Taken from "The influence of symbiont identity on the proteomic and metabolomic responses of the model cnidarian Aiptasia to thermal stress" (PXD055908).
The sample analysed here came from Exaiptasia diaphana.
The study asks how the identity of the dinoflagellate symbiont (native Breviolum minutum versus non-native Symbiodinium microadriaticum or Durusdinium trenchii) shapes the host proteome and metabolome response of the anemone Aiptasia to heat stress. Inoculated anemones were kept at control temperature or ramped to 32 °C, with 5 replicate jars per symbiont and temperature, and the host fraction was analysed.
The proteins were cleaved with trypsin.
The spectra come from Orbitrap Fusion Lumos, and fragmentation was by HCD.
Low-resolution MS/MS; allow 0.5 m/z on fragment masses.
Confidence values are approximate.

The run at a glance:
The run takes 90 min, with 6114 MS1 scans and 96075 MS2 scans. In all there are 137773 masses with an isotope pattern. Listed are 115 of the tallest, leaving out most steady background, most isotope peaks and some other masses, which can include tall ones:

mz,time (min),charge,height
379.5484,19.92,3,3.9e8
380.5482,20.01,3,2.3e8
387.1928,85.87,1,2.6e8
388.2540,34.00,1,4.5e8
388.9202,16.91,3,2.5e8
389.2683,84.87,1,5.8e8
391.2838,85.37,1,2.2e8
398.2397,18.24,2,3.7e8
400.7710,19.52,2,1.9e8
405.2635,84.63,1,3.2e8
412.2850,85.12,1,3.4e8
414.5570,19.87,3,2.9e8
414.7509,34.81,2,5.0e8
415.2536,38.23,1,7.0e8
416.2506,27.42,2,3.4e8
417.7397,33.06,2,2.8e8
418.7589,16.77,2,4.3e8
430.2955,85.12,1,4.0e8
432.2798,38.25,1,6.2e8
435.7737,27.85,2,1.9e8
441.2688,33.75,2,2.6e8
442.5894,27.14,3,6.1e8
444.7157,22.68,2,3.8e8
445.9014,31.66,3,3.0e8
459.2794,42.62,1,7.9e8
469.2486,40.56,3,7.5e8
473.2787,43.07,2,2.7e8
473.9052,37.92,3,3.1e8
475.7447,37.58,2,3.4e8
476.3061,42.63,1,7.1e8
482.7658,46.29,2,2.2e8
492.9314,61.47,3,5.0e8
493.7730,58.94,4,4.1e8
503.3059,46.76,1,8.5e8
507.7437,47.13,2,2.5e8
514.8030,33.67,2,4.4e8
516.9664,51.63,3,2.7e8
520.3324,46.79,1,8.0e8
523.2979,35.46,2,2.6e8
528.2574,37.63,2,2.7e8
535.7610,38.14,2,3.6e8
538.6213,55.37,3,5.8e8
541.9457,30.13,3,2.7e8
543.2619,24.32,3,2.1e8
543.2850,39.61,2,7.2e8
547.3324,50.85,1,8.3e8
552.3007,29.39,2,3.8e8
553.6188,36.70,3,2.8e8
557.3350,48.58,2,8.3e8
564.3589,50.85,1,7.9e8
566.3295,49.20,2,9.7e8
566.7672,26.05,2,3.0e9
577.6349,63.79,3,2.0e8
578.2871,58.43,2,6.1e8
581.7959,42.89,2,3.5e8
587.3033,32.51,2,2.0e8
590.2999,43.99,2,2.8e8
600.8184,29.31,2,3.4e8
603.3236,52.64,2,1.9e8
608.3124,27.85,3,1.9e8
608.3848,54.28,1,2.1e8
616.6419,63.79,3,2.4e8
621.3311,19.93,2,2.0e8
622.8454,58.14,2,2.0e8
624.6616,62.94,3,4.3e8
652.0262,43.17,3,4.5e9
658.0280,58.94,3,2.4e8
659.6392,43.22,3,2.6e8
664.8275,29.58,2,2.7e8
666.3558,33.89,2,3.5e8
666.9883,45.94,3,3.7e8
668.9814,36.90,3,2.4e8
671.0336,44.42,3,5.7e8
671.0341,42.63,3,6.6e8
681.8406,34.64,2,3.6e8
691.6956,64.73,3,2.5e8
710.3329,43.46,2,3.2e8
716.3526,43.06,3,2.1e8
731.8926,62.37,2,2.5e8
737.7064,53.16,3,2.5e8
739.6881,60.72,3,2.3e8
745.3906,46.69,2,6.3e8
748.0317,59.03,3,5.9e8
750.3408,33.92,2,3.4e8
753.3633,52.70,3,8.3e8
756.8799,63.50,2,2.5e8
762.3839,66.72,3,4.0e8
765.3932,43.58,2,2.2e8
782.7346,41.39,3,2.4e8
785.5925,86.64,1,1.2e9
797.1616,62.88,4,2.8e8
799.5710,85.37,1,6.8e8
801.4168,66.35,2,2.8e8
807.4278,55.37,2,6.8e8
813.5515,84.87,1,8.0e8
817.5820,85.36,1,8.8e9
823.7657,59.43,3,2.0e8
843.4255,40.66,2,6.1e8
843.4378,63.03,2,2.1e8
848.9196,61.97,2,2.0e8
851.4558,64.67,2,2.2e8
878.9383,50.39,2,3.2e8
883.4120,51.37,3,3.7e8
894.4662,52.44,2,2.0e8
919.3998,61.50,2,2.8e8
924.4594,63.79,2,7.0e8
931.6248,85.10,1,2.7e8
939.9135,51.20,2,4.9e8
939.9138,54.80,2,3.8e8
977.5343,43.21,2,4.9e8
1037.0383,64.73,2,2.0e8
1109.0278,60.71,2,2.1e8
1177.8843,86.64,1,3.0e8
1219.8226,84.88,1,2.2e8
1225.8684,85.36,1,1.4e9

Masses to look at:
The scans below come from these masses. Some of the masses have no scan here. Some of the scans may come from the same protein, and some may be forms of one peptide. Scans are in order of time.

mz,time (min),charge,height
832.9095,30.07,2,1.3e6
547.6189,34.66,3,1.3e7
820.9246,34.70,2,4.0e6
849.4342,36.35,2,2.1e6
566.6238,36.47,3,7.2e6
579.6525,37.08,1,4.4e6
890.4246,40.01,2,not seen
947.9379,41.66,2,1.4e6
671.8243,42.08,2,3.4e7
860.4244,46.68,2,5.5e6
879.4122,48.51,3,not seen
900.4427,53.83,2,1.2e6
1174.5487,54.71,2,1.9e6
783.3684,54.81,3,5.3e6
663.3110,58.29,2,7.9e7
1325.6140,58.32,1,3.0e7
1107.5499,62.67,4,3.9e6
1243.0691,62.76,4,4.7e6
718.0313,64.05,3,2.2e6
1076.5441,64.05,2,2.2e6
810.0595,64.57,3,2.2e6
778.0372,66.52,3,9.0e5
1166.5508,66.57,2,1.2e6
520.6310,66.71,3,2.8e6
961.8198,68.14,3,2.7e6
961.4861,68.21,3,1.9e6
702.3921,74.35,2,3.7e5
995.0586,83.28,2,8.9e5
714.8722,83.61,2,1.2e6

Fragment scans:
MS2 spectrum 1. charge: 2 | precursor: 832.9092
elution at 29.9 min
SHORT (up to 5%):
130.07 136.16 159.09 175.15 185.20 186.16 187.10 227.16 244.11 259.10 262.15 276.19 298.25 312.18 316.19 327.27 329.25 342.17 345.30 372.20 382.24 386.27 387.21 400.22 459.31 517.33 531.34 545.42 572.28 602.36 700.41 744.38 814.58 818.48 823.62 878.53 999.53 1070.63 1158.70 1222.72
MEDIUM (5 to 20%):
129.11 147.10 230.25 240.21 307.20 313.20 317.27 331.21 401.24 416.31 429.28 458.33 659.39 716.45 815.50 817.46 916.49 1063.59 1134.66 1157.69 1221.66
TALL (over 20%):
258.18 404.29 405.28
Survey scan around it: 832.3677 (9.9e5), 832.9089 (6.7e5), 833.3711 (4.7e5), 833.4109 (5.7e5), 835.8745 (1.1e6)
Peaks accounted for:
- y1 +K, 147.10
- y2 +D, 262.15
- y4 +PV, 458.33
- y5 +S, 545.42
- y7 +GG, 659.39
- y8 +G, 716.45
- y9 +T, 817.46
- y10 +V, 916.49
- y12 +AM(ox), 1134.66
- y13 +S, 1221.66
- b4, 331.21
- b6 +IS, 531.34
- y1-H2O, 129.11
- y2-H2O, 244.11
- b4-H2O, 313.20
- a2, 159.09
- a5, 416.31
- y4 M+1, 459.31
- y9 M+1, 818.48
- y13 M+1, 1222.72
Call: VSSGISAM(ox)VTGGGSPVDK
How sure: 0.99
Competing matches: nothing close

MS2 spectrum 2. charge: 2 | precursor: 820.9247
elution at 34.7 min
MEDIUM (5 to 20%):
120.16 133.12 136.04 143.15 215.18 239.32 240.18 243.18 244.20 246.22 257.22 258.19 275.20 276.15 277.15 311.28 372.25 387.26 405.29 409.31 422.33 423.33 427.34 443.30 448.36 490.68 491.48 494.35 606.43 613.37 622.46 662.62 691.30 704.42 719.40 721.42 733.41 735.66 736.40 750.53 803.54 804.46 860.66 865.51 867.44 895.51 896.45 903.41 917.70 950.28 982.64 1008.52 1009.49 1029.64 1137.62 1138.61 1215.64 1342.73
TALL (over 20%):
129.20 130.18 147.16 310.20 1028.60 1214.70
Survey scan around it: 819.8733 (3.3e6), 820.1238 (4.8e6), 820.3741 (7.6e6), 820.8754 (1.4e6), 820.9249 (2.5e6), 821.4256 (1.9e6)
Peaks accounted for:
- y1 +K, 147.16
- y2 +Y, 310.20
- y3 +I, 423.33
- y4 +A, 494.35
- y5 +Q, 622.46
- y6 +Q, 750.53
- y7 +D, 865.51
- y8 +Y, 1028.60
- y9 +W, 1214.70
- y10 +Q, 1342.73
- b4, 427.34
- b5 +W, 613.37
- y1-H2O, 129.20
- y3-H2O, 405.29
- y6-NH3, 733.41
- b4-H2O, 409.31
- a2, 143.15
- imm. Y, 136.04
- y8 M+1, 1029.64
- y9 M+1, 1215.64
Call: AVKQWYDQQAIYK
How sure: 0.99
Competing matches: nothing close

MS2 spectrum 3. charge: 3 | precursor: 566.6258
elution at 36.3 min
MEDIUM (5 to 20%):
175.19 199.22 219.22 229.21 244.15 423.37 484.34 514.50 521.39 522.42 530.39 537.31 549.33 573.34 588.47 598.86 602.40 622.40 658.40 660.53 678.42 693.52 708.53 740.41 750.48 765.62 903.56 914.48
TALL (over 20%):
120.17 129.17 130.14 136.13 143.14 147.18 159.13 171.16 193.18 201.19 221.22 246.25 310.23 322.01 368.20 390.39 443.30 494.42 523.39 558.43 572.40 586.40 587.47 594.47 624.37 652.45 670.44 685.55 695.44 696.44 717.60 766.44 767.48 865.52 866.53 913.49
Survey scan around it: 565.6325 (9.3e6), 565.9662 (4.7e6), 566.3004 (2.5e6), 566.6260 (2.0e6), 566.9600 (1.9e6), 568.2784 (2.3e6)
Peaks accounted for:
- y1 +K, 147.18
- y2 +Y, 310.23
- y3 +I, 423.37
- y4 +A, 494.42
- y5 +Q, 622.40
- y6 +Q, 750.48
- y7 +D, 865.52
- b1 +(cam)-A, 129.17
- b4 +VKQ, 484.34
- b5 +W, 670.44
- b5-H2O, 652.45
- imm. Y, 136.13
- imm. W, 159.13
- y7 M+1, 866.53
Call: (cam)-AVKQWYDQQAIYK
How sure: 0.30
Competing matches: AVK(cam)QWYDQQAIYK - 0.20
Localization is not certain.

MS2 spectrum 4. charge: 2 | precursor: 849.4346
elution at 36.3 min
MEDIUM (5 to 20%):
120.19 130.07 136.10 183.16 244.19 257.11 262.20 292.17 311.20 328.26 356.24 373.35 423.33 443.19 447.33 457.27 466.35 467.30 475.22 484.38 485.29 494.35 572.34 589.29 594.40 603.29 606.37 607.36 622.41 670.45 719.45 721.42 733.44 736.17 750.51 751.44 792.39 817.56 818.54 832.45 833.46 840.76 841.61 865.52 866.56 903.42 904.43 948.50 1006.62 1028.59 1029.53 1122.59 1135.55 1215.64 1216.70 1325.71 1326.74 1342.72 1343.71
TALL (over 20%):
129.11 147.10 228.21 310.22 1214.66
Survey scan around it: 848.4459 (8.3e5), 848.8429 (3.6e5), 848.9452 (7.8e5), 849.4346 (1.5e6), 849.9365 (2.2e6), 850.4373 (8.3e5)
Against scan 2, this peptide measures about 57.02 Da heavier. Shared peaks include that scan's y3, y4, y5, y6, y7, y8, y9 and y10. Moved by the same mass: that scan's b4 to 484.38, b5 to 670.45.
Peaks accounted for:
- y1 +K, 147.10
- y2 +Y, 310.22
- y3 +I, 423.33
- y4 +A, 494.35
- y5 +Q, 622.41
- y6 +Q, 750.51
- y7 +D, 865.52
- y8 +Y, 1028.59
- y9 +W, 1214.66
- y10 +Q, 1342.72
- y11++ +K, 736.17
- b1 +(cam)-A, 129.11
- b2 +V, 228.21
- b3 +K, 356.24
- b4 +Q, 484.38
- b5 +W, 670.45
- b7 +YD, 948.50
- y2-H2O, 292.17
- y6-NH3, 733.44
- y10-NH3, 1325.71
- b4-H2O, 466.35
- a3, 328.26
- imm. Y, 136.10
- b4 M+1, 485.29
- y6 M+1, 751.44
- y8 M+1, 1029.53
- y9 M+1, 1215.64
- y10-NH3 M+1, 1326.74
- y10 M+1, 1343.71
Call: (cam)-AVKQWYDQQAIYK
How sure: 0.75
Competing matches: nothing close

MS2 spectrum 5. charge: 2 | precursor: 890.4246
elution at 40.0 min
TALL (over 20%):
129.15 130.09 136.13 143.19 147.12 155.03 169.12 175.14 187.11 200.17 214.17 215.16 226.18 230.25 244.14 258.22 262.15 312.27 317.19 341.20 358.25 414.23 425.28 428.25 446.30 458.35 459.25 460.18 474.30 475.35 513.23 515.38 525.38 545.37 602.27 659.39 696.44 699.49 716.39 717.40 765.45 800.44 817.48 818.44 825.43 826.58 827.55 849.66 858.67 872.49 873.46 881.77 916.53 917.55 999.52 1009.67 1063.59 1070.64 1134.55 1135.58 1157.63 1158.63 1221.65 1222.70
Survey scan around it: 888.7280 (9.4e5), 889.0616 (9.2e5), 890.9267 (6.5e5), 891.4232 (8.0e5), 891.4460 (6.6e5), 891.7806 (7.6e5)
Compared with scan 1, this peptide measures about 115.03 Da heavier. The peaks in common include scan 1's y4, y5, y7, y8, y9, y10, y12 and y13. Moved by the same mass: that scan's b4 to 446.30 (b5 here).
Peaks accounted for:
- y1 +K, 147.12
- y2 +D, 262.15
- y4 +PV, 458.35
- y5 +S, 545.37
- y6 +G, 602.27
- y7 +G, 659.39
- y8 +G, 716.39
- y9 +T, 817.48
- y10 +V, 916.53
- y11 +M(ox), 1063.59
- y12 +A, 1134.55
- y13 +S, 1221.65
- y15++ +GI, 696.44
- b2 +DV, 215.16
- b5 +SSG, 446.30
- y1-H2O, 129.15
- b5-H2O, 428.25
- a2, 187.11
- b8-H2O or y8-NH3, 699.49
- precursor-H2O++, 881.77
- y4 M+1, 459.25
- y9 M+1, 818.44
- y13 M+1, 1222.70
Call: DVSSGISAM(ox)VTGGGSPVDK
How sure: 0.99
Competing matches: nothing close

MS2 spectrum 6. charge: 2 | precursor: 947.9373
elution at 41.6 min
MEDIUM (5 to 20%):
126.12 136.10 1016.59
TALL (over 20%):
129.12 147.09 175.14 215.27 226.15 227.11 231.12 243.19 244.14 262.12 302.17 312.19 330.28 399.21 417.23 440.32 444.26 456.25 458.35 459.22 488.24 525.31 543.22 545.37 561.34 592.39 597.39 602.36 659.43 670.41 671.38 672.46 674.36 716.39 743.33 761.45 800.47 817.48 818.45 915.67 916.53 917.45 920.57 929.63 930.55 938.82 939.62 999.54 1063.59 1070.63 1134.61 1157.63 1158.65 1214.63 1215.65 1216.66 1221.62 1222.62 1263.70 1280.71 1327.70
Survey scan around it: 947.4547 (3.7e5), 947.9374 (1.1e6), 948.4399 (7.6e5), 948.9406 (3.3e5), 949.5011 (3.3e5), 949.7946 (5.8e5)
Against scan 5, the neutral mass is about 115.03 Da heavier. Recurring here: that scan's y6, y7, y8, y9, y10, y11, y12 and y13. Moved by the same mass: that scan's b2 to 330.28 (b3 here), b5 to 561.34 (b6 here).
Peaks accounted for:
- y1 +K, 147.09
- y2 +D, 262.12
- y4 +PV, 458.35
- y5 +S, 545.37
- y6 +G, 602.36
- y7 +G, 659.43
- y8 +G, 716.39
- y9 +T, 817.48
- y10 +V, 916.53
- y11 +M(ox), 1063.59
- y12 +A, 1134.61
- y13 +S, 1221.62
- b2 +DD, 231.12
- b3 +V, 330.28
- b4 +S, 417.23
- b6 +SG, 561.34
- b7 +I, 674.36
- b8 +S, 761.45
- y1-H2O, 129.12
- y4-H2O, 440.32
- y9-NH3, 800.47
- b3-H2O, 312.19
- b4-H2O, 399.21
- b6-H2O, 543.22
- b8-H2O, 743.33
- a3, 302.17
- precursor-H2O++, 938.82
- y4 M+1, 459.22
- y9 M+1, 818.45
- y10 M+1, 917.45
- y13 M+1, 1222.62
Call: DDVSSGISAM(ox)VTGGGSPVDK
How sure: 0.99
Competing matches: nothing close

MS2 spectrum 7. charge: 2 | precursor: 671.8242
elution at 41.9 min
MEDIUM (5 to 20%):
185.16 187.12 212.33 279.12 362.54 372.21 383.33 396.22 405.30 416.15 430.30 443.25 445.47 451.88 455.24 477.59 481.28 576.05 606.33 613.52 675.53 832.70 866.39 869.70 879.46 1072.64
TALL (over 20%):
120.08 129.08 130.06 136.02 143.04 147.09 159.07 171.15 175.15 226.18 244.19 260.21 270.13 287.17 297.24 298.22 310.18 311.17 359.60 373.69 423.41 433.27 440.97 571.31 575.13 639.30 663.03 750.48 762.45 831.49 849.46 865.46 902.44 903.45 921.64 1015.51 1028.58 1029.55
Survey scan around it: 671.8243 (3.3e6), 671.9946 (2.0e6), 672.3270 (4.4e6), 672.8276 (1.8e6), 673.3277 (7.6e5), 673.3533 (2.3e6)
Compared with scan 2, the neutral mass is about 298.20 Da lighter. The peaks in common include that scan's y1, y2, y3, y6, y7 and y8.
Peaks accounted for:
- y1 +K, 147.09
- y2 +Y, 310.18
- y3 +I, 423.41
- y6 +QQA, 750.48
- y7 +D, 865.46
- y7++, 433.27
- y8 +Y, 1028.58
- b6, 849.46
- y1-H2O, 129.08
- y3-H2O, 405.30
- b2-H2O, 297.24
- b2-NH3, 298.22
- b6-H2O, 831.49
- b7-H2O, 902.44
- b8-H2O, 1015.51
- a2, 287.17
- precursor-H2O++, 663.03
- imm. Y, 136.02
- imm. W, 159.07
- y7 M+1, 866.39
- y8 M+1, 1029.55
Call: QWYDQQAIYK
How sure: 0.99
Competing matches: nothing close

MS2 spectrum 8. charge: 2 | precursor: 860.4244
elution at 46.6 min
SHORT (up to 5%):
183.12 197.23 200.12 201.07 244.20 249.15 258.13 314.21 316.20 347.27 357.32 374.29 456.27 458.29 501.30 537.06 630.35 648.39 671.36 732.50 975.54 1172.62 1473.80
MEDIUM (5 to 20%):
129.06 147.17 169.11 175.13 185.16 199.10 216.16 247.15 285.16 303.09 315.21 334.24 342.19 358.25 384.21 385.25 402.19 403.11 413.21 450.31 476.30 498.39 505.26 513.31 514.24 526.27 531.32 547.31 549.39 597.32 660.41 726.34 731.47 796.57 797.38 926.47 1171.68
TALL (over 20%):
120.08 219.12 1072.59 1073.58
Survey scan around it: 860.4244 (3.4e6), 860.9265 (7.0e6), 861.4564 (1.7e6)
Peaks accounted for:
- y1 +K, 147.17
- y3 +AE, 347.27
- y4 +E, 476.30
- y5 +A, 547.31
- y6 +L, 660.41
- y7 +A, 731.47
- y9 +DE, 975.54
- y10 +P, 1072.59
- y10++, 537.06
- y11 +V, 1171.68
- y14 +SSQ, 1473.80
- b2 +FV, 247.15
- b3 +S, 334.24
- b5 +SQ, 549.39
- b6 +V, 648.39
- y1-H2O, 129.06
- y2-H2O, 258.13
- y4-H2O, 458.29
- b5-H2O, 531.32
- b6-H2O, 630.35
- a2, 219.12
- y7 M+1, 732.50
- y10 M+1, 1073.58
- y11 M+1, 1172.62
Call: FVSSQVPDEALAEAEK
How sure: 0.99
Competing matches: nothing close

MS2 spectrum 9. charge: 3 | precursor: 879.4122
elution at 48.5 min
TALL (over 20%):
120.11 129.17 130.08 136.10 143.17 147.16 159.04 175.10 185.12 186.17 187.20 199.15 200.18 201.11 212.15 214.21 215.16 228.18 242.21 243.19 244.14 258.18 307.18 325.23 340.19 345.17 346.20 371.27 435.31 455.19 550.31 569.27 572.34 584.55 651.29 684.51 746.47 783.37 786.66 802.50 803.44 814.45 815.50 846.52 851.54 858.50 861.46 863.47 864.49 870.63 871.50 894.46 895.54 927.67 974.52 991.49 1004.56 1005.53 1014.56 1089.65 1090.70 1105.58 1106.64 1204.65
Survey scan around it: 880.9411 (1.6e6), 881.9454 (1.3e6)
Peaks accounted for:
- y1 +K, 147.16
- y2 +C(cam), 307.18
- y3 +K, 435.31
- y4 +D, 550.31
- y6 +PV, 746.47
- y10, 1004.56
- y11 +T, 1105.58
- y12 +V, 1204.65
- y19++, 927.67
- b2 +PN, 212.15
- b3 +L, 325.23
- b5 +ED, 569.27
- b7 +DV, 783.37
- b10 +SSG, 1014.56
- y1-H2O, 129.17
- y10 M+1, 1005.53
- y11 M+1, 1106.64
Call: PNLEDDVSSGISAM(ox)VTGGGSPVDKC(cam)K
How sure: 0.99
Competing matches: nothing close

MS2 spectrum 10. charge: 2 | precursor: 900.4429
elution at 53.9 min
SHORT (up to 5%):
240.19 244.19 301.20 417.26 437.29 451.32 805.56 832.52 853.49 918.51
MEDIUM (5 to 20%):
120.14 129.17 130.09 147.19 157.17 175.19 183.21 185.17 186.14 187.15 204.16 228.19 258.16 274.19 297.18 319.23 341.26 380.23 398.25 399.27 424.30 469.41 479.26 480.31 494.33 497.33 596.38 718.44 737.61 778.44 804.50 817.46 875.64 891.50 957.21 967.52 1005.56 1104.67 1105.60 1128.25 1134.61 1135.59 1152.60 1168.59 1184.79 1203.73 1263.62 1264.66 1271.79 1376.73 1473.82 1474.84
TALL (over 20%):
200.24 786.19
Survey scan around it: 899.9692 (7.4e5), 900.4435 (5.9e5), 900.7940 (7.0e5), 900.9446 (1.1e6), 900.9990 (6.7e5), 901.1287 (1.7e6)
Peaks accounted for:
- y1 +R, 175.19
- y2 +V, 274.19
- y5 +WEE, 718.44
- y6 +V, 817.46
- y7 +T, 918.51
- y8 +S, 1005.56
- y9 +E, 1134.61
- y10 +E, 1263.62
- y11 +I, 1376.73
- y12 +P, 1473.82
- y12++, 737.61
- y13++ +P, 786.19
- b5, 424.30
- y1-H2O, 157.17
- y8-H2O++, 494.33
- b8-NH3, 778.44
- precursor-H2O++, 891.50
- y9 M+1, 1135.59
- y10 M+1, 1264.66
- y12 M+1, 1474.84
Call: AASPPIEESTVWEEVR
How sure: 0.99
Competing matches: nothing close

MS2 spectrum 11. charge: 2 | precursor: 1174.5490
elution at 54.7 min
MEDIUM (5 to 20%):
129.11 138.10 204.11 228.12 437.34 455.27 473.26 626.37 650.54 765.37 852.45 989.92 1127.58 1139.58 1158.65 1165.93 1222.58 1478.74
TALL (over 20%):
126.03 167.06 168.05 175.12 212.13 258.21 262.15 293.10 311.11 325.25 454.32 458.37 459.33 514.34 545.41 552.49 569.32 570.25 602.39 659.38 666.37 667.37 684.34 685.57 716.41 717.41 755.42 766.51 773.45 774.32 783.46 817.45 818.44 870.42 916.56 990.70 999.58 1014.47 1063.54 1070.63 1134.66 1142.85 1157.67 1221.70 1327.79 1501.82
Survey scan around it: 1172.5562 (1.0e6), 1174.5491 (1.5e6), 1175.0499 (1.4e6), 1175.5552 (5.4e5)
Against scan 9, this peptide measures about 288.13 Da lighter. Shared peaks include that scan's b2, b3, b5, b7 and b10. Moved by the same mass: that scan's y4 to 262.15 (y2 here), y6 to 458.37 (y4 here), y10 to 716.41 (y8 here), y11 to 817.45 (y9 here), y12 to 916.56 (y10 here).
Peaks accounted for:
- y2 +DK, 262.15
- y4 +PV, 458.37
- y5 +S, 545.41
- y6 +G, 602.39
- y7 +G, 659.38
- y8 +G, 716.41
- y9 +T, 817.45
- y10 +V, 916.56
- y11 +M(ox), 1063.54
- y12 +A, 1134.66
- y13 +S, 1221.70
- y16 +SGI, 1478.74
- b2 +PN, 212.13
- b3 +L, 325.25
- b4 +E, 454.32
- b5 +D, 569.32
- b6 +D, 684.34
- b7 +V, 783.46
- b8 +S, 870.42
- b10 +SG, 1014.47
- b11 +I, 1127.58
- y1-H2O, 129.11
- b4-NH3, 437.34
- b6-H2O, 666.37
- b7-H2O, 765.37
- b8-H2O, 852.45
- a7, 755.42
- precursor-H2O++, 1165.93
- y4 M+1, 459.33
- b5 M+1, 570.25
- y8 M+1, 717.41
- y9 M+1, 818.44
- y13 M+1, 1222.58
Call: PNLEDDVSSGISAM(ox)VTGGGSPVDK
How sure: 0.99
Competing matches: nothing close

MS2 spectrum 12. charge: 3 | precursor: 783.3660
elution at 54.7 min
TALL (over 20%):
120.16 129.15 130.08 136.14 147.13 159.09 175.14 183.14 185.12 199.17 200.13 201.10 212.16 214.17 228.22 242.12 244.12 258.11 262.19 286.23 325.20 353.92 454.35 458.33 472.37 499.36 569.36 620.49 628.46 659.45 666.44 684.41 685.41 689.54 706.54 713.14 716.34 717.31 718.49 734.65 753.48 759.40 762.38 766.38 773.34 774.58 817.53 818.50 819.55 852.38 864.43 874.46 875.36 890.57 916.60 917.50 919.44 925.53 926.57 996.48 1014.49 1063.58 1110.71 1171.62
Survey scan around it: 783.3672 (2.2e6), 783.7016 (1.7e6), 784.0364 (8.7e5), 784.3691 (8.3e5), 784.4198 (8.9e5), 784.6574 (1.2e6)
The same neutral mass as scan 11, at another charge and at about the same time. The peaks in common include that scan's b10, y2, y4, y7, y8, y9, y10 and y11.
Peaks accounted for:
- y1 +K, 147.13
- y2 +D, 262.19
- y4 +PV, 458.33
- y7 +GGS, 659.45
- y8 +G, 716.34
- y9 +T, 817.53
- y10 +V, 916.60
- y11 +M(ox), 1063.58
- y19++, 890.57
- b2 +PN, 212.16
- b3 +L, 325.20
- b4 +E, 454.35
- b5 +D, 569.36
- b6 +D, 684.41
- b10, 1014.49
- y1-H2O, 129.15
- y17-H2O++, 774.58
- b6-H2O, 666.44
- b8-H2O, 852.38
- b10-H2O, 996.48
- b7-NH3 or b15++, 766.38
- y9 M+1, 818.50
Call: PNLEDDVSSGISAM(ox)VTGGGSPVDK
How sure: 0.99
Competing matches: nothing close

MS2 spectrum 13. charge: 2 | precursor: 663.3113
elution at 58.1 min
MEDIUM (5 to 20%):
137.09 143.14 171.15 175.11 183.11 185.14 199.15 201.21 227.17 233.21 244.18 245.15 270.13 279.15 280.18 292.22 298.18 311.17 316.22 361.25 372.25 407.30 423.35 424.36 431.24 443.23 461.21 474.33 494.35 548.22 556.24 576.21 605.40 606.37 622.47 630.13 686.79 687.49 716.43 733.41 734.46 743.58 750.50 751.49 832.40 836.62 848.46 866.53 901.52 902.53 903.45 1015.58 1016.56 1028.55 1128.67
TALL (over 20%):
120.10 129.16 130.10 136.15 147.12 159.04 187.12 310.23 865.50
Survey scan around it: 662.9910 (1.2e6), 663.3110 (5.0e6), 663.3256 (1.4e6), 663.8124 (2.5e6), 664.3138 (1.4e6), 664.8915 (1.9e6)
Against scan 7, this peptide measures about 17.03 Da lighter. The peaks in common include that scan's y1, y2, y3, y6, y7 and y8. Moved by the same mass: scan 7's b6 to 832.40.
Peaks accounted for:
- y1 +K, 147.12
- y2 +Y, 310.23
- y3 +I, 423.35
- y4 +A, 494.35
- y5 +Q, 622.47
- y6 +Q, 750.50
- y7 +D, 865.50
- y8 +Y, 1028.55
- b2 +(pyro)-QW, 298.18
- b3 +Y, 461.21
- b4 +D, 576.21
- b6 +QQ, 832.40
- b7 +A, 903.45
- y1-H2O, 129.16
- y1-NH3, 130.10
- y2-H2O, 292.22
- y5-NH3, 605.40
- y6-NH3, 733.41
- y7-NH3, 848.46
- b3-H2O, 443.23
- a2, 270.13
- a4, 548.22
- imm. Y, 136.15
- imm. W, 159.04
- y6-NH3 M+1, 734.46
- y6 M+1, 751.49
- y7 M+1, 866.53
Call: (pyro)-QWYDQQAIYK
How sure: 0.99
Competing matches: nothing close

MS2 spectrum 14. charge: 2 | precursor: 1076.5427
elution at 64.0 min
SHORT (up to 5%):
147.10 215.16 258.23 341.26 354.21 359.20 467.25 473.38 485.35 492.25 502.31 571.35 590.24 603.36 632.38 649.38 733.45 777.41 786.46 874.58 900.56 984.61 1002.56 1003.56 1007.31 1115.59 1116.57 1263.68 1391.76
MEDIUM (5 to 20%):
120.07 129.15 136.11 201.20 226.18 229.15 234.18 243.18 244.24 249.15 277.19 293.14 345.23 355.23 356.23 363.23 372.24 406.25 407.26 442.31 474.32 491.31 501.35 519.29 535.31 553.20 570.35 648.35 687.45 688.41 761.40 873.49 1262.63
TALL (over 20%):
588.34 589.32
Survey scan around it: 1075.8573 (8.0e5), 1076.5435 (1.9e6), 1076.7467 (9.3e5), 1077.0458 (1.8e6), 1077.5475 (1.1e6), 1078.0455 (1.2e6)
Peaks accounted for:
- y1 +K, 147.10
- y2 +S, 234.18
- y3 +E, 363.23
- y5 +PQ, 588.34
- y6 +V, 687.45
- y7 +V, 786.46
- y8 +S, 873.49
- y10 +NQ, 1115.59
- y12 +EF, 1391.76
- b2 +LY, 277.19
- b3 +E, 406.25
- b4 +L, 519.29
- b5 +E, 648.35
- b6 +L, 761.40
- y1-H2O, 129.15
- y3-H2O, 345.23
- y4-NH3, 474.32
- y5-H2O, 570.35
- y9-NH3, 984.61
- a2, 249.15
- a6, 733.45
- imm. F, 120.07
- imm. Y, 136.11
- b3 M+1, 407.26
- y5 M+1, 589.32
- b5 M+1, 649.38
- y6 M+1, 688.41
- y8 M+1, 874.58
Call: LYELELEFNQSVVPQESK
How sure: 0.99
Competing matches: nothing close

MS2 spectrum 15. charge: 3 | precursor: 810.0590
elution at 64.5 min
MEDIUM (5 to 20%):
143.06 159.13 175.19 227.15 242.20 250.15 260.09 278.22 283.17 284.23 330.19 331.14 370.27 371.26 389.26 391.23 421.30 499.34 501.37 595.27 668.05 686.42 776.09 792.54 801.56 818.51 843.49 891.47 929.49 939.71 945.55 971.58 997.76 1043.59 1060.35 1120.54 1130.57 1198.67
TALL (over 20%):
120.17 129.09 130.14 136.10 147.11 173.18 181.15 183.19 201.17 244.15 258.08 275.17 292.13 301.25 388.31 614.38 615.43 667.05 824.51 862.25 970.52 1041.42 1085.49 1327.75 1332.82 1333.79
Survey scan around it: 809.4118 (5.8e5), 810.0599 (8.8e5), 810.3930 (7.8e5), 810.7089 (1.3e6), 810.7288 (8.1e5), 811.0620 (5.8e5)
Peaks accounted for:
- y1 +K, 147.11
- y2 +Q, 275.17
- y3 +L, 388.31
- y4 +I, 501.37
- y11, 1332.82
- y11++, 667.05
- y14++ +STD, 818.51
- y15++ +S, 862.25
- y18++ +DGV, 997.76
- y19++ +S, 1041.42
- b2 +EA, 201.17
- y1-H2O, 129.09
- y3-H2O, 370.27
- y3-NH3, 371.26
- y7-H2O, 945.55
- b2-H2O, 183.19
- b3-H2O, 330.19
- a2, 173.18
- imm. F, 120.17
- imm. W, 159.13
- y3 M+1, 389.26
- y11 M+1, 1333.79
Call: EAFSDGVSSTDPGKSWFEILQK
How sure: 0.99
Competing matches: nothing close

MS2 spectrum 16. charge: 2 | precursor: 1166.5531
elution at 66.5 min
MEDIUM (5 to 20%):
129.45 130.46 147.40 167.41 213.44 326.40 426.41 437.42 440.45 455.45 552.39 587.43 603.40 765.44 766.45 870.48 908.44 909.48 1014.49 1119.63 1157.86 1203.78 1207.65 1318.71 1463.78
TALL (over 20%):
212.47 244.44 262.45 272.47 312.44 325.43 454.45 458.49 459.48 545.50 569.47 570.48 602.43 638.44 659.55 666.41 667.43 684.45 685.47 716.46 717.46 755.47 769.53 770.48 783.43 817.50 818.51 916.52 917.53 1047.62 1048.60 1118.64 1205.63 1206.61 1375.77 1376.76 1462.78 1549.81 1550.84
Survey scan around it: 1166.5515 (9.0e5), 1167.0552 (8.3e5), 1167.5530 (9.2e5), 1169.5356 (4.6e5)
Relative to scan 12, the neutral mass is about 15.98 Da lighter. Shared peaks include that scan's b10, y1, y2, y4, y7, y8, y9 and y10. Shifted by that mass: scan 12's y11 to 1047.62.
Peaks accounted for:
- y1 +K, 147.40
- y2 +D, 262.45
- y4 +PV, 458.49
- y5 +S, 545.50
- y6 +G, 602.43
- y7 +G, 659.55
- y8 +G, 716.46
- y9 +T, 817.50
- y10 +V, 916.52
- y11 +M, 1047.62
- y12 +A, 1118.64
- y13 +S, 1205.63
- y14 +I, 1318.71
- y15 +G, 1375.77
- y16 +S, 1462.78
- y17 +S, 1549.81
- b2 +PN, 212.47
- b3 +L, 325.43
- b4 +E, 454.45
- b5 +D, 569.47
- b6 +D, 684.45
- b7 +V, 783.43
- b8 +S, 870.48
- b10 +SG, 1014.49
- y4-H2O, 440.45
- b4-NH3, 437.42
- b5-NH3, 552.39
- b6-H2O, 666.41
- b6-NH3, 667.43
- b7-H2O, 765.44
- b7-NH3, 766.45
- a4, 426.41
- a7, 755.47
- precursor-H2O++, 1157.86
- y4 M+1, 459.48
- b5 M+1, 570.48
- b6 M+1, 685.47
- y8 M+1, 717.46
- y9 M+1, 818.51
- y10 M+1, 917.53
- y11 M+1, 1048.60
- y12 M+1, 1119.63
- y13 M+1, 1206.61
- y15 M+1, 1376.76
- y16 M+1, 1463.78
- y17 M+1, 1550.84
Call: PNLEDDVSSGISAMVTGGGSPVDK
How sure: 0.98
Competing matches: nothing close

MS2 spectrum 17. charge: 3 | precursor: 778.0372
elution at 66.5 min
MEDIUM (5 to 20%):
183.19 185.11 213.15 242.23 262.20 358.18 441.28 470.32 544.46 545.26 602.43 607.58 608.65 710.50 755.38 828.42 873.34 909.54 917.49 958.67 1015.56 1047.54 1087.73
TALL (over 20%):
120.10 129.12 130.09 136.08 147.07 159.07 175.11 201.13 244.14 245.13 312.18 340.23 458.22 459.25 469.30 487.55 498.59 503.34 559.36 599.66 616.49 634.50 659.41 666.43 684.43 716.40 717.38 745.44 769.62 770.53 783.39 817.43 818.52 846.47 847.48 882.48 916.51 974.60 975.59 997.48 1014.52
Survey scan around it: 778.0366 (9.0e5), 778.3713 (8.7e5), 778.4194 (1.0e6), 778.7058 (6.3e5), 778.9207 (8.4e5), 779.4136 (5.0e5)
The same neutral mass as scan 16, at another charge and at about the same time. Shared peaks include scan 16's y2, y4, y6, y7, y8, y9, y10 and y11.
Peaks accounted for:
- y1 +K, 147.07
- y2 +D, 262.20
- y4 +PV, 458.22
- y6 +GS, 602.43
- y7 +G, 659.41
- y8 +G, 716.40
- y9 +T, 817.43
- y10 +V, 916.51
- y11 +M, 1047.54
- y19++, 882.48
- b6, 684.43
- b7 +V, 783.39
- b10 +SSG, 1014.52
- y1-H2O, 129.12
- y2-H2O, 244.14
- y2-NH3, 245.13
- y4-NH3, 441.28
- b10-NH3, 997.48
- b13-H2O++, 634.50
- b17-H2O++, 828.42
- a7, 755.38
- y8 M+1, 717.38
- y9 M+1, 818.52
- y10 M+1, 917.49
- b10 M+1, 1015.56
Call: PNLEDDVSSGISAMVTGGGSPVDK
How sure: 0.99
Competing matches: nothing close

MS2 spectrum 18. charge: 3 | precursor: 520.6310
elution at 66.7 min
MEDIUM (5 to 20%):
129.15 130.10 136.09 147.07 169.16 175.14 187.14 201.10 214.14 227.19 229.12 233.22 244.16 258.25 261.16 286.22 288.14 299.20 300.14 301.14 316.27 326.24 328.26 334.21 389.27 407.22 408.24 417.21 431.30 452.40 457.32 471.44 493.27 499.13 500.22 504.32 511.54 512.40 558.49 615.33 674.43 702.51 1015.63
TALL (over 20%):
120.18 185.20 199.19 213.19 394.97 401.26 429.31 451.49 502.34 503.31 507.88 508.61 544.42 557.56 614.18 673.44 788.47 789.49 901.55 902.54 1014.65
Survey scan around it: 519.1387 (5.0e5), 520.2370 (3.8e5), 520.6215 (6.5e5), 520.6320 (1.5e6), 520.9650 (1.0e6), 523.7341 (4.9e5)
Peaks accounted for:
- y1 +R, 175.14
- y3 +QK, 431.30
- y4 +L, 544.42
- y5 +E, 673.44
- y6 +D, 788.47
- y6++, 394.97
- y7 +L, 901.55
- y7++, 451.49
- y8 +L, 1014.65
- y8++, 507.88
- y9++ +V, 557.56
- y10++ +L, 614.18
- b2 +EG, 187.14
- b3 +F, 334.21
- b9++, 508.61
- y2-NH3, 286.22
- imm. F, 120.18
- y5 M+1, 674.43
- y6 M+1, 789.49
- y7 M+1, 902.54
- y8 M+1, 1015.63
Call: EGFLVLLDELQKR
How sure: 0.99
Competing matches: nothing close

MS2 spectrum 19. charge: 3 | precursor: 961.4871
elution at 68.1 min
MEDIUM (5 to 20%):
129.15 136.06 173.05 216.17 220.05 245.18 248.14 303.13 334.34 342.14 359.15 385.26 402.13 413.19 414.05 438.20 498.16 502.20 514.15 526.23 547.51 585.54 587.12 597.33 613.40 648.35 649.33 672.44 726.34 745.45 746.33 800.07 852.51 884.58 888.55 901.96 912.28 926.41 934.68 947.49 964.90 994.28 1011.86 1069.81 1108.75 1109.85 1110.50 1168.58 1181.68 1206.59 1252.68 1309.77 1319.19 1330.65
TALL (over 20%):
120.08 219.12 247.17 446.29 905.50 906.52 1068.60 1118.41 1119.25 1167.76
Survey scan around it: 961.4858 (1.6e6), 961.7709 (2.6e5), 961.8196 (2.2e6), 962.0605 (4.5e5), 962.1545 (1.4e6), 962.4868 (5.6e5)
Against scan 8, the neutral mass is about 1162.61 Da heavier. The peaks in common include scan 8's b2, b3 and b6. Moved by the same mass, divided by the ion's charge: that scan's y1 to 1309.77 (y11 here), y10++ to 1118.41 (y20++ here).
Peaks accounted for:
- y2 +TK, 248.14
- y4 +PT, 446.29
- y8, 905.50
- y9 +Y, 1068.60
- y10 +L, 1181.68
- y11 +K, 1309.77
- y16++, 912.28
- y17++ +A, 947.49
- y20++ +PDE, 1118.41
- y21++ +V, 1167.76
- b2 +FV, 247.17
- b3 +S, 334.34
- b6 +SQV, 648.35
- b7 +P, 745.45
- y1-H2O, 129.15
- a2, 219.12
- imm. F, 120.08
- imm. Y, 136.06
- y8 M+1, 906.52
Call: FVSSQVPDEALAEAEKLYPFNTPTTK
How sure: 0.99
Competing matches: nothing close

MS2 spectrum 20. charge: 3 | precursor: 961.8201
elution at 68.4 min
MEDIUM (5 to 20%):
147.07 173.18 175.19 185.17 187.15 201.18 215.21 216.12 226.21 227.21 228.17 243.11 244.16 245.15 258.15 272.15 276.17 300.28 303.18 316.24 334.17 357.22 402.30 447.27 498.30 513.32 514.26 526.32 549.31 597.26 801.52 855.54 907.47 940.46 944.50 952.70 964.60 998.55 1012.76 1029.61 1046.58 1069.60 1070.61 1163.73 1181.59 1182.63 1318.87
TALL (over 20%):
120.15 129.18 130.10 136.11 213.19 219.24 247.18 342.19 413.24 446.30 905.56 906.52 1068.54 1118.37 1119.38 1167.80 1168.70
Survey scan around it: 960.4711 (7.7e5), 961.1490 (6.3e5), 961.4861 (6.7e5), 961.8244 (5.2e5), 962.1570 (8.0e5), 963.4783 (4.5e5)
Peaks accounted for:
- y1 +K, 147.07
- y3++ +TT, 175.19
- y4 +P, 446.30
- y8, 905.56
- y9 +Y, 1068.54
- y10 +L, 1181.59
- y15++, 855.54
- y20++, 1118.37
- y21++ +V, 1167.80
- y24++ +SSQ, 1318.87
- b2 +FV, 247.18
- b3 +S, 334.17
- b5 +SQ, 549.31
- y1-H2O, 129.18
- y10-H2O, 1163.73
- b3-H2O, 316.24
- a2, 219.24
- imm. F, 120.15
- imm. Y, 136.11
- y4 M+1, 447.27
- y8 M+1, 906.52
Call: FVSSQVPDEALAEAEKLYPFNTPTTK with an M+1 precursor
How sure: 0.99
Competing matches: nothing close

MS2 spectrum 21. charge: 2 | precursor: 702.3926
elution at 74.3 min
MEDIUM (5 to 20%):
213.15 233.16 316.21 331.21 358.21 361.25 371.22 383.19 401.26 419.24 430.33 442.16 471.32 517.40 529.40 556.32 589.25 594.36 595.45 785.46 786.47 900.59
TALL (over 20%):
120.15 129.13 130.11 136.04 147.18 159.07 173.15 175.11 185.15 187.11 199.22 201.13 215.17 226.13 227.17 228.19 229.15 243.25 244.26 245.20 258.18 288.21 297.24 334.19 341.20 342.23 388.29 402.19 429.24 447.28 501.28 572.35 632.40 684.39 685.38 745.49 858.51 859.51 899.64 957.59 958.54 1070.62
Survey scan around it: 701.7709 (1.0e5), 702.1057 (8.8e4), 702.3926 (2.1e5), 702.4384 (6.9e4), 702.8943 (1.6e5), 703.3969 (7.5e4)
Against scan 18, this peptide measures about 156.10 Da lighter. Shared peaks include that scan's b2 and b3. Moved by the same mass: that scan's y4 to 388.29 (y3 here), y5 to 517.40 (y4 here), y6 to 632.40 (y5 here), y7 to 745.49 (y6 here), y8 to 858.51 (y7 here).
Peaks accounted for:
- y1 +K, 147.18
- y3 +LQ, 388.29
- y4 +E, 517.40
- y5 +D, 632.40
- y6 +L, 745.49
- y7 +L, 858.51
- y8 +V, 957.59
- y9 +L, 1070.62
- b2 +EG, 187.11
- b3 +F, 334.19
- b4 +L, 447.28
- y1-H2O, 129.13
- y1-NH3, 130.11
- y2-NH3, 258.18
- b3-H2O, 316.21
- b4-H2O, 429.24
- a2, 159.07
- a4, 419.24
- imm. F, 120.15
- y7 M+1, 859.51
- y8 M+1, 958.54
Call: EGFLVLLDELQK
How sure: 0.99
Competing matches: nothing close

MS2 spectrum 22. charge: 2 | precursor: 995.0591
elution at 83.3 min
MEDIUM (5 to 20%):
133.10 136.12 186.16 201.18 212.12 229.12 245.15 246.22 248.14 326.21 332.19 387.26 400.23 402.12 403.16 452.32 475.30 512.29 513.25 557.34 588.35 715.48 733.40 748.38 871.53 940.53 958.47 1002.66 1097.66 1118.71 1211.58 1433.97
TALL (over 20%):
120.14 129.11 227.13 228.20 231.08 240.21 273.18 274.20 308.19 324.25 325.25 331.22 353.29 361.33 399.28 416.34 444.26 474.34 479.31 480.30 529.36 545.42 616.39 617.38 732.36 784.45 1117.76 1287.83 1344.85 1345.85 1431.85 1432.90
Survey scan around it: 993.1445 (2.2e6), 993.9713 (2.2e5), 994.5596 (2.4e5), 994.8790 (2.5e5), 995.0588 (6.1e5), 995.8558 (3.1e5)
Peaks accounted for:
- y2 +TK, 248.14
- y3 +L, 361.33
- y4 +L, 474.34
- y5 +A, 545.42
- y6 +A, 616.39
- y7 +V, 715.48
- y10 +SSL, 1002.66
- y11 +D, 1117.76
- y13 +GL, 1287.83
- y14 +G, 1344.85
- y15 +S, 1431.85
- b3 +IGC(cam), 331.22
- b4 +L, 444.26
- b5 +L, 557.34
- b9, 871.53
- y1-H2O, 129.11
- a4, 416.34
- a5, 529.36
- y11 M+1, 1118.71
- y14 M+1, 1345.85
- y15 M+1, 1432.90
Call: IGC(cam)LLSGGLDSSLVAALLTK with an M+1 precursor
How sure: 0.99
Competing matches: nothing close

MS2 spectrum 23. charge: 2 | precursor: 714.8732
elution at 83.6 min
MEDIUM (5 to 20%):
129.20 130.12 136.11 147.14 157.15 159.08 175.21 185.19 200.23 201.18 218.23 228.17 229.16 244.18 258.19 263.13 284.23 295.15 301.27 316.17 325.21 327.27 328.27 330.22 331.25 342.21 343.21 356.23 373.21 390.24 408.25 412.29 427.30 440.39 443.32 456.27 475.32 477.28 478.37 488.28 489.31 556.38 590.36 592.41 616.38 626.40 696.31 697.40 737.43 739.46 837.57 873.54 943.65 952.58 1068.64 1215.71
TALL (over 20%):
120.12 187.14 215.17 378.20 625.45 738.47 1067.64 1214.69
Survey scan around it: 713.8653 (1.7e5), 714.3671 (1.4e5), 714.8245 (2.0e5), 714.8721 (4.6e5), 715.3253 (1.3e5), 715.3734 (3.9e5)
Peaks accounted for:
- y1 +K, 147.14
- y2 +A, 218.23
- y3 +I, 331.25
- y4 +F, 478.37
- y5 +F, 625.45
- y6 +I, 738.47
- y7 +V, 837.57
- y8 +D, 952.58
- y9 +D, 1067.64
- y10 +F, 1214.69
- b2 +DV, 215.17
- b4 +FD, 477.28
- b5 +D, 592.41
- y1-H2O, 129.20
- y2-H2O, 200.23
- y2-NH3, 201.18
- a2, 187.14
- imm. F, 120.12
- y5 M+1, 626.40
- y6 M+1, 739.46
- y9 M+1, 1068.64
- y10 M+1, 1215.71
Call: DVFDDVIFFIAK
How sure: 0.99
Competing matches: nothing close

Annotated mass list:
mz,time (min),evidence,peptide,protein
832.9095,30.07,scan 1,VSSGISAM(ox)VTGGGSPVDK,SCP domain-containing protein (A0A913XF26)
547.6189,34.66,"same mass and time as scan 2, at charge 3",AVKQWYDQQAIYK,SCP domain-containing protein (A0A913XF26)
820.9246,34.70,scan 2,AVKQWYDQQAIYK,SCP domain-containing protein (A0A913XF26)
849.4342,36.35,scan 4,(cam)-AVKQWYDQQAIYK (uncertain),"SCP domain-containing protein (A0A913XF26), if the peptide is right"
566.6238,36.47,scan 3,(cam)-AVKQWYDQQAIYK (only a guess),"SCP domain-containing protein (A0A913XF26), if the peptide is right"
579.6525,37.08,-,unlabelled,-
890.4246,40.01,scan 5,DVSSGISAM(ox)VTGGGSPVDK,SCP domain-containing protein (A0A913XF26)
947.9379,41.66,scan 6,DDVSSGISAM(ox)VTGGGSPVDK,SCP domain-containing protein (A0A913XF26)
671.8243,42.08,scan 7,QWYDQQAIYK,SCP domain-containing protein (A0A913XF26)
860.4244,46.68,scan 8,FVSSQVPDEALAEAEK,Asparagine synthetase [glutamine-hydrolyzing] (A0A913Y1E9)
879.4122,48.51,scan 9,PNLEDDVSSGISAM(ox)VTGGGSPVDKC(cam)K,SCP domain-containing protein (A0A913XF26)
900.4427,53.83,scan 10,AASPPIEESTVWEEVR,Uncharacterized protein (A0A913XX99)
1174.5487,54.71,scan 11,PNLEDDVSSGISAM(ox)VTGGGSPVDK,SCP domain-containing protein (A0A913XF26)
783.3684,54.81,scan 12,PNLEDDVSSGISAM(ox)VTGGGSPVDK,SCP domain-containing protein (A0A913XF26)
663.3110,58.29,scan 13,(pyro)-QWYDQQAIYK,SCP domain-containing protein (A0A913XF26)
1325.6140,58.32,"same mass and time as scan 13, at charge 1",(pyro)-QWYDQQAIYK,SCP domain-containing protein (A0A913XF26)
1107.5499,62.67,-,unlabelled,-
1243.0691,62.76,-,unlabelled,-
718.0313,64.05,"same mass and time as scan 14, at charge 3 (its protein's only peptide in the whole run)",LYELELEFNQSVVPQESK,CS domain-containing protein (A0A913WY00) (rests on one peptide)
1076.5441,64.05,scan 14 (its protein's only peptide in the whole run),LYELELEFNQSVVPQESK,CS domain-containing protein (A0A913WY00) (rests on one peptide)
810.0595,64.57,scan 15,EAFSDGVSSTDPGKSWFEILQK,Asparagine synthetase [glutamine-hydrolyzing] (A0A913Y1E9)
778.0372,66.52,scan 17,PNLEDDVSSGISAMVTGGGSPVDK,SCP domain-containing protein (A0A913XF26)
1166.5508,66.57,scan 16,PNLEDDVSSGISAMVTGGGSPVDK,SCP domain-containing protein (A0A913XF26)
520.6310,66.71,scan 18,EGFLVLLDELQKR,Uncharacterized protein (A0A913XX99)
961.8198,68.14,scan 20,FVSSQVPDEALAEAEKLYPFNTPTTK with an M+1 precursor,Asparagine synthetase [glutamine-hydrolyzing] (A0A913Y1E9)
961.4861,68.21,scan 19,FVSSQVPDEALAEAEKLYPFNTPTTK,Asparagine synthetase [glutamine-hydrolyzing] (A0A913Y1E9)
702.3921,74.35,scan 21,EGFLVLLDELQK,Uncharacterized protein (A0A913XX99)
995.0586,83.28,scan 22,IGC(cam)LLSGGLDSSLVAALLTK with an M+1 precursor,Asparagine synthetase [glutamine-hydrolyzing] (A0A913Y1E9)
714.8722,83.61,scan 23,DVFDDVIFFIAK,Uncharacterized protein (A0A913XX99)

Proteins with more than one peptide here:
- Scans 1, 2, 5, 6, 7, 9, 11, 12, 13, 16 and 17: 7 peptides of SCP domain-containing protein (A0A913XF26). These scans cover residues 4-29 and 31-43 of its 100 residues. Scans 3 and 4 may belong here too.
- Scans 8, 15, 19, 20 and 22: 4 peptides of Asparagine synthetase [glutamine-hydrolyzing] (A0A913Y1E9). These scans cover residues 251-270 and 466-513 of its 556 residues.
- Scans 10, 18, 21 and 23: 4 peptides of Uncharacterized protein (A0A913XX99). These scans cover residues 400-411, 506-518 and 650-665 of its 940 residues.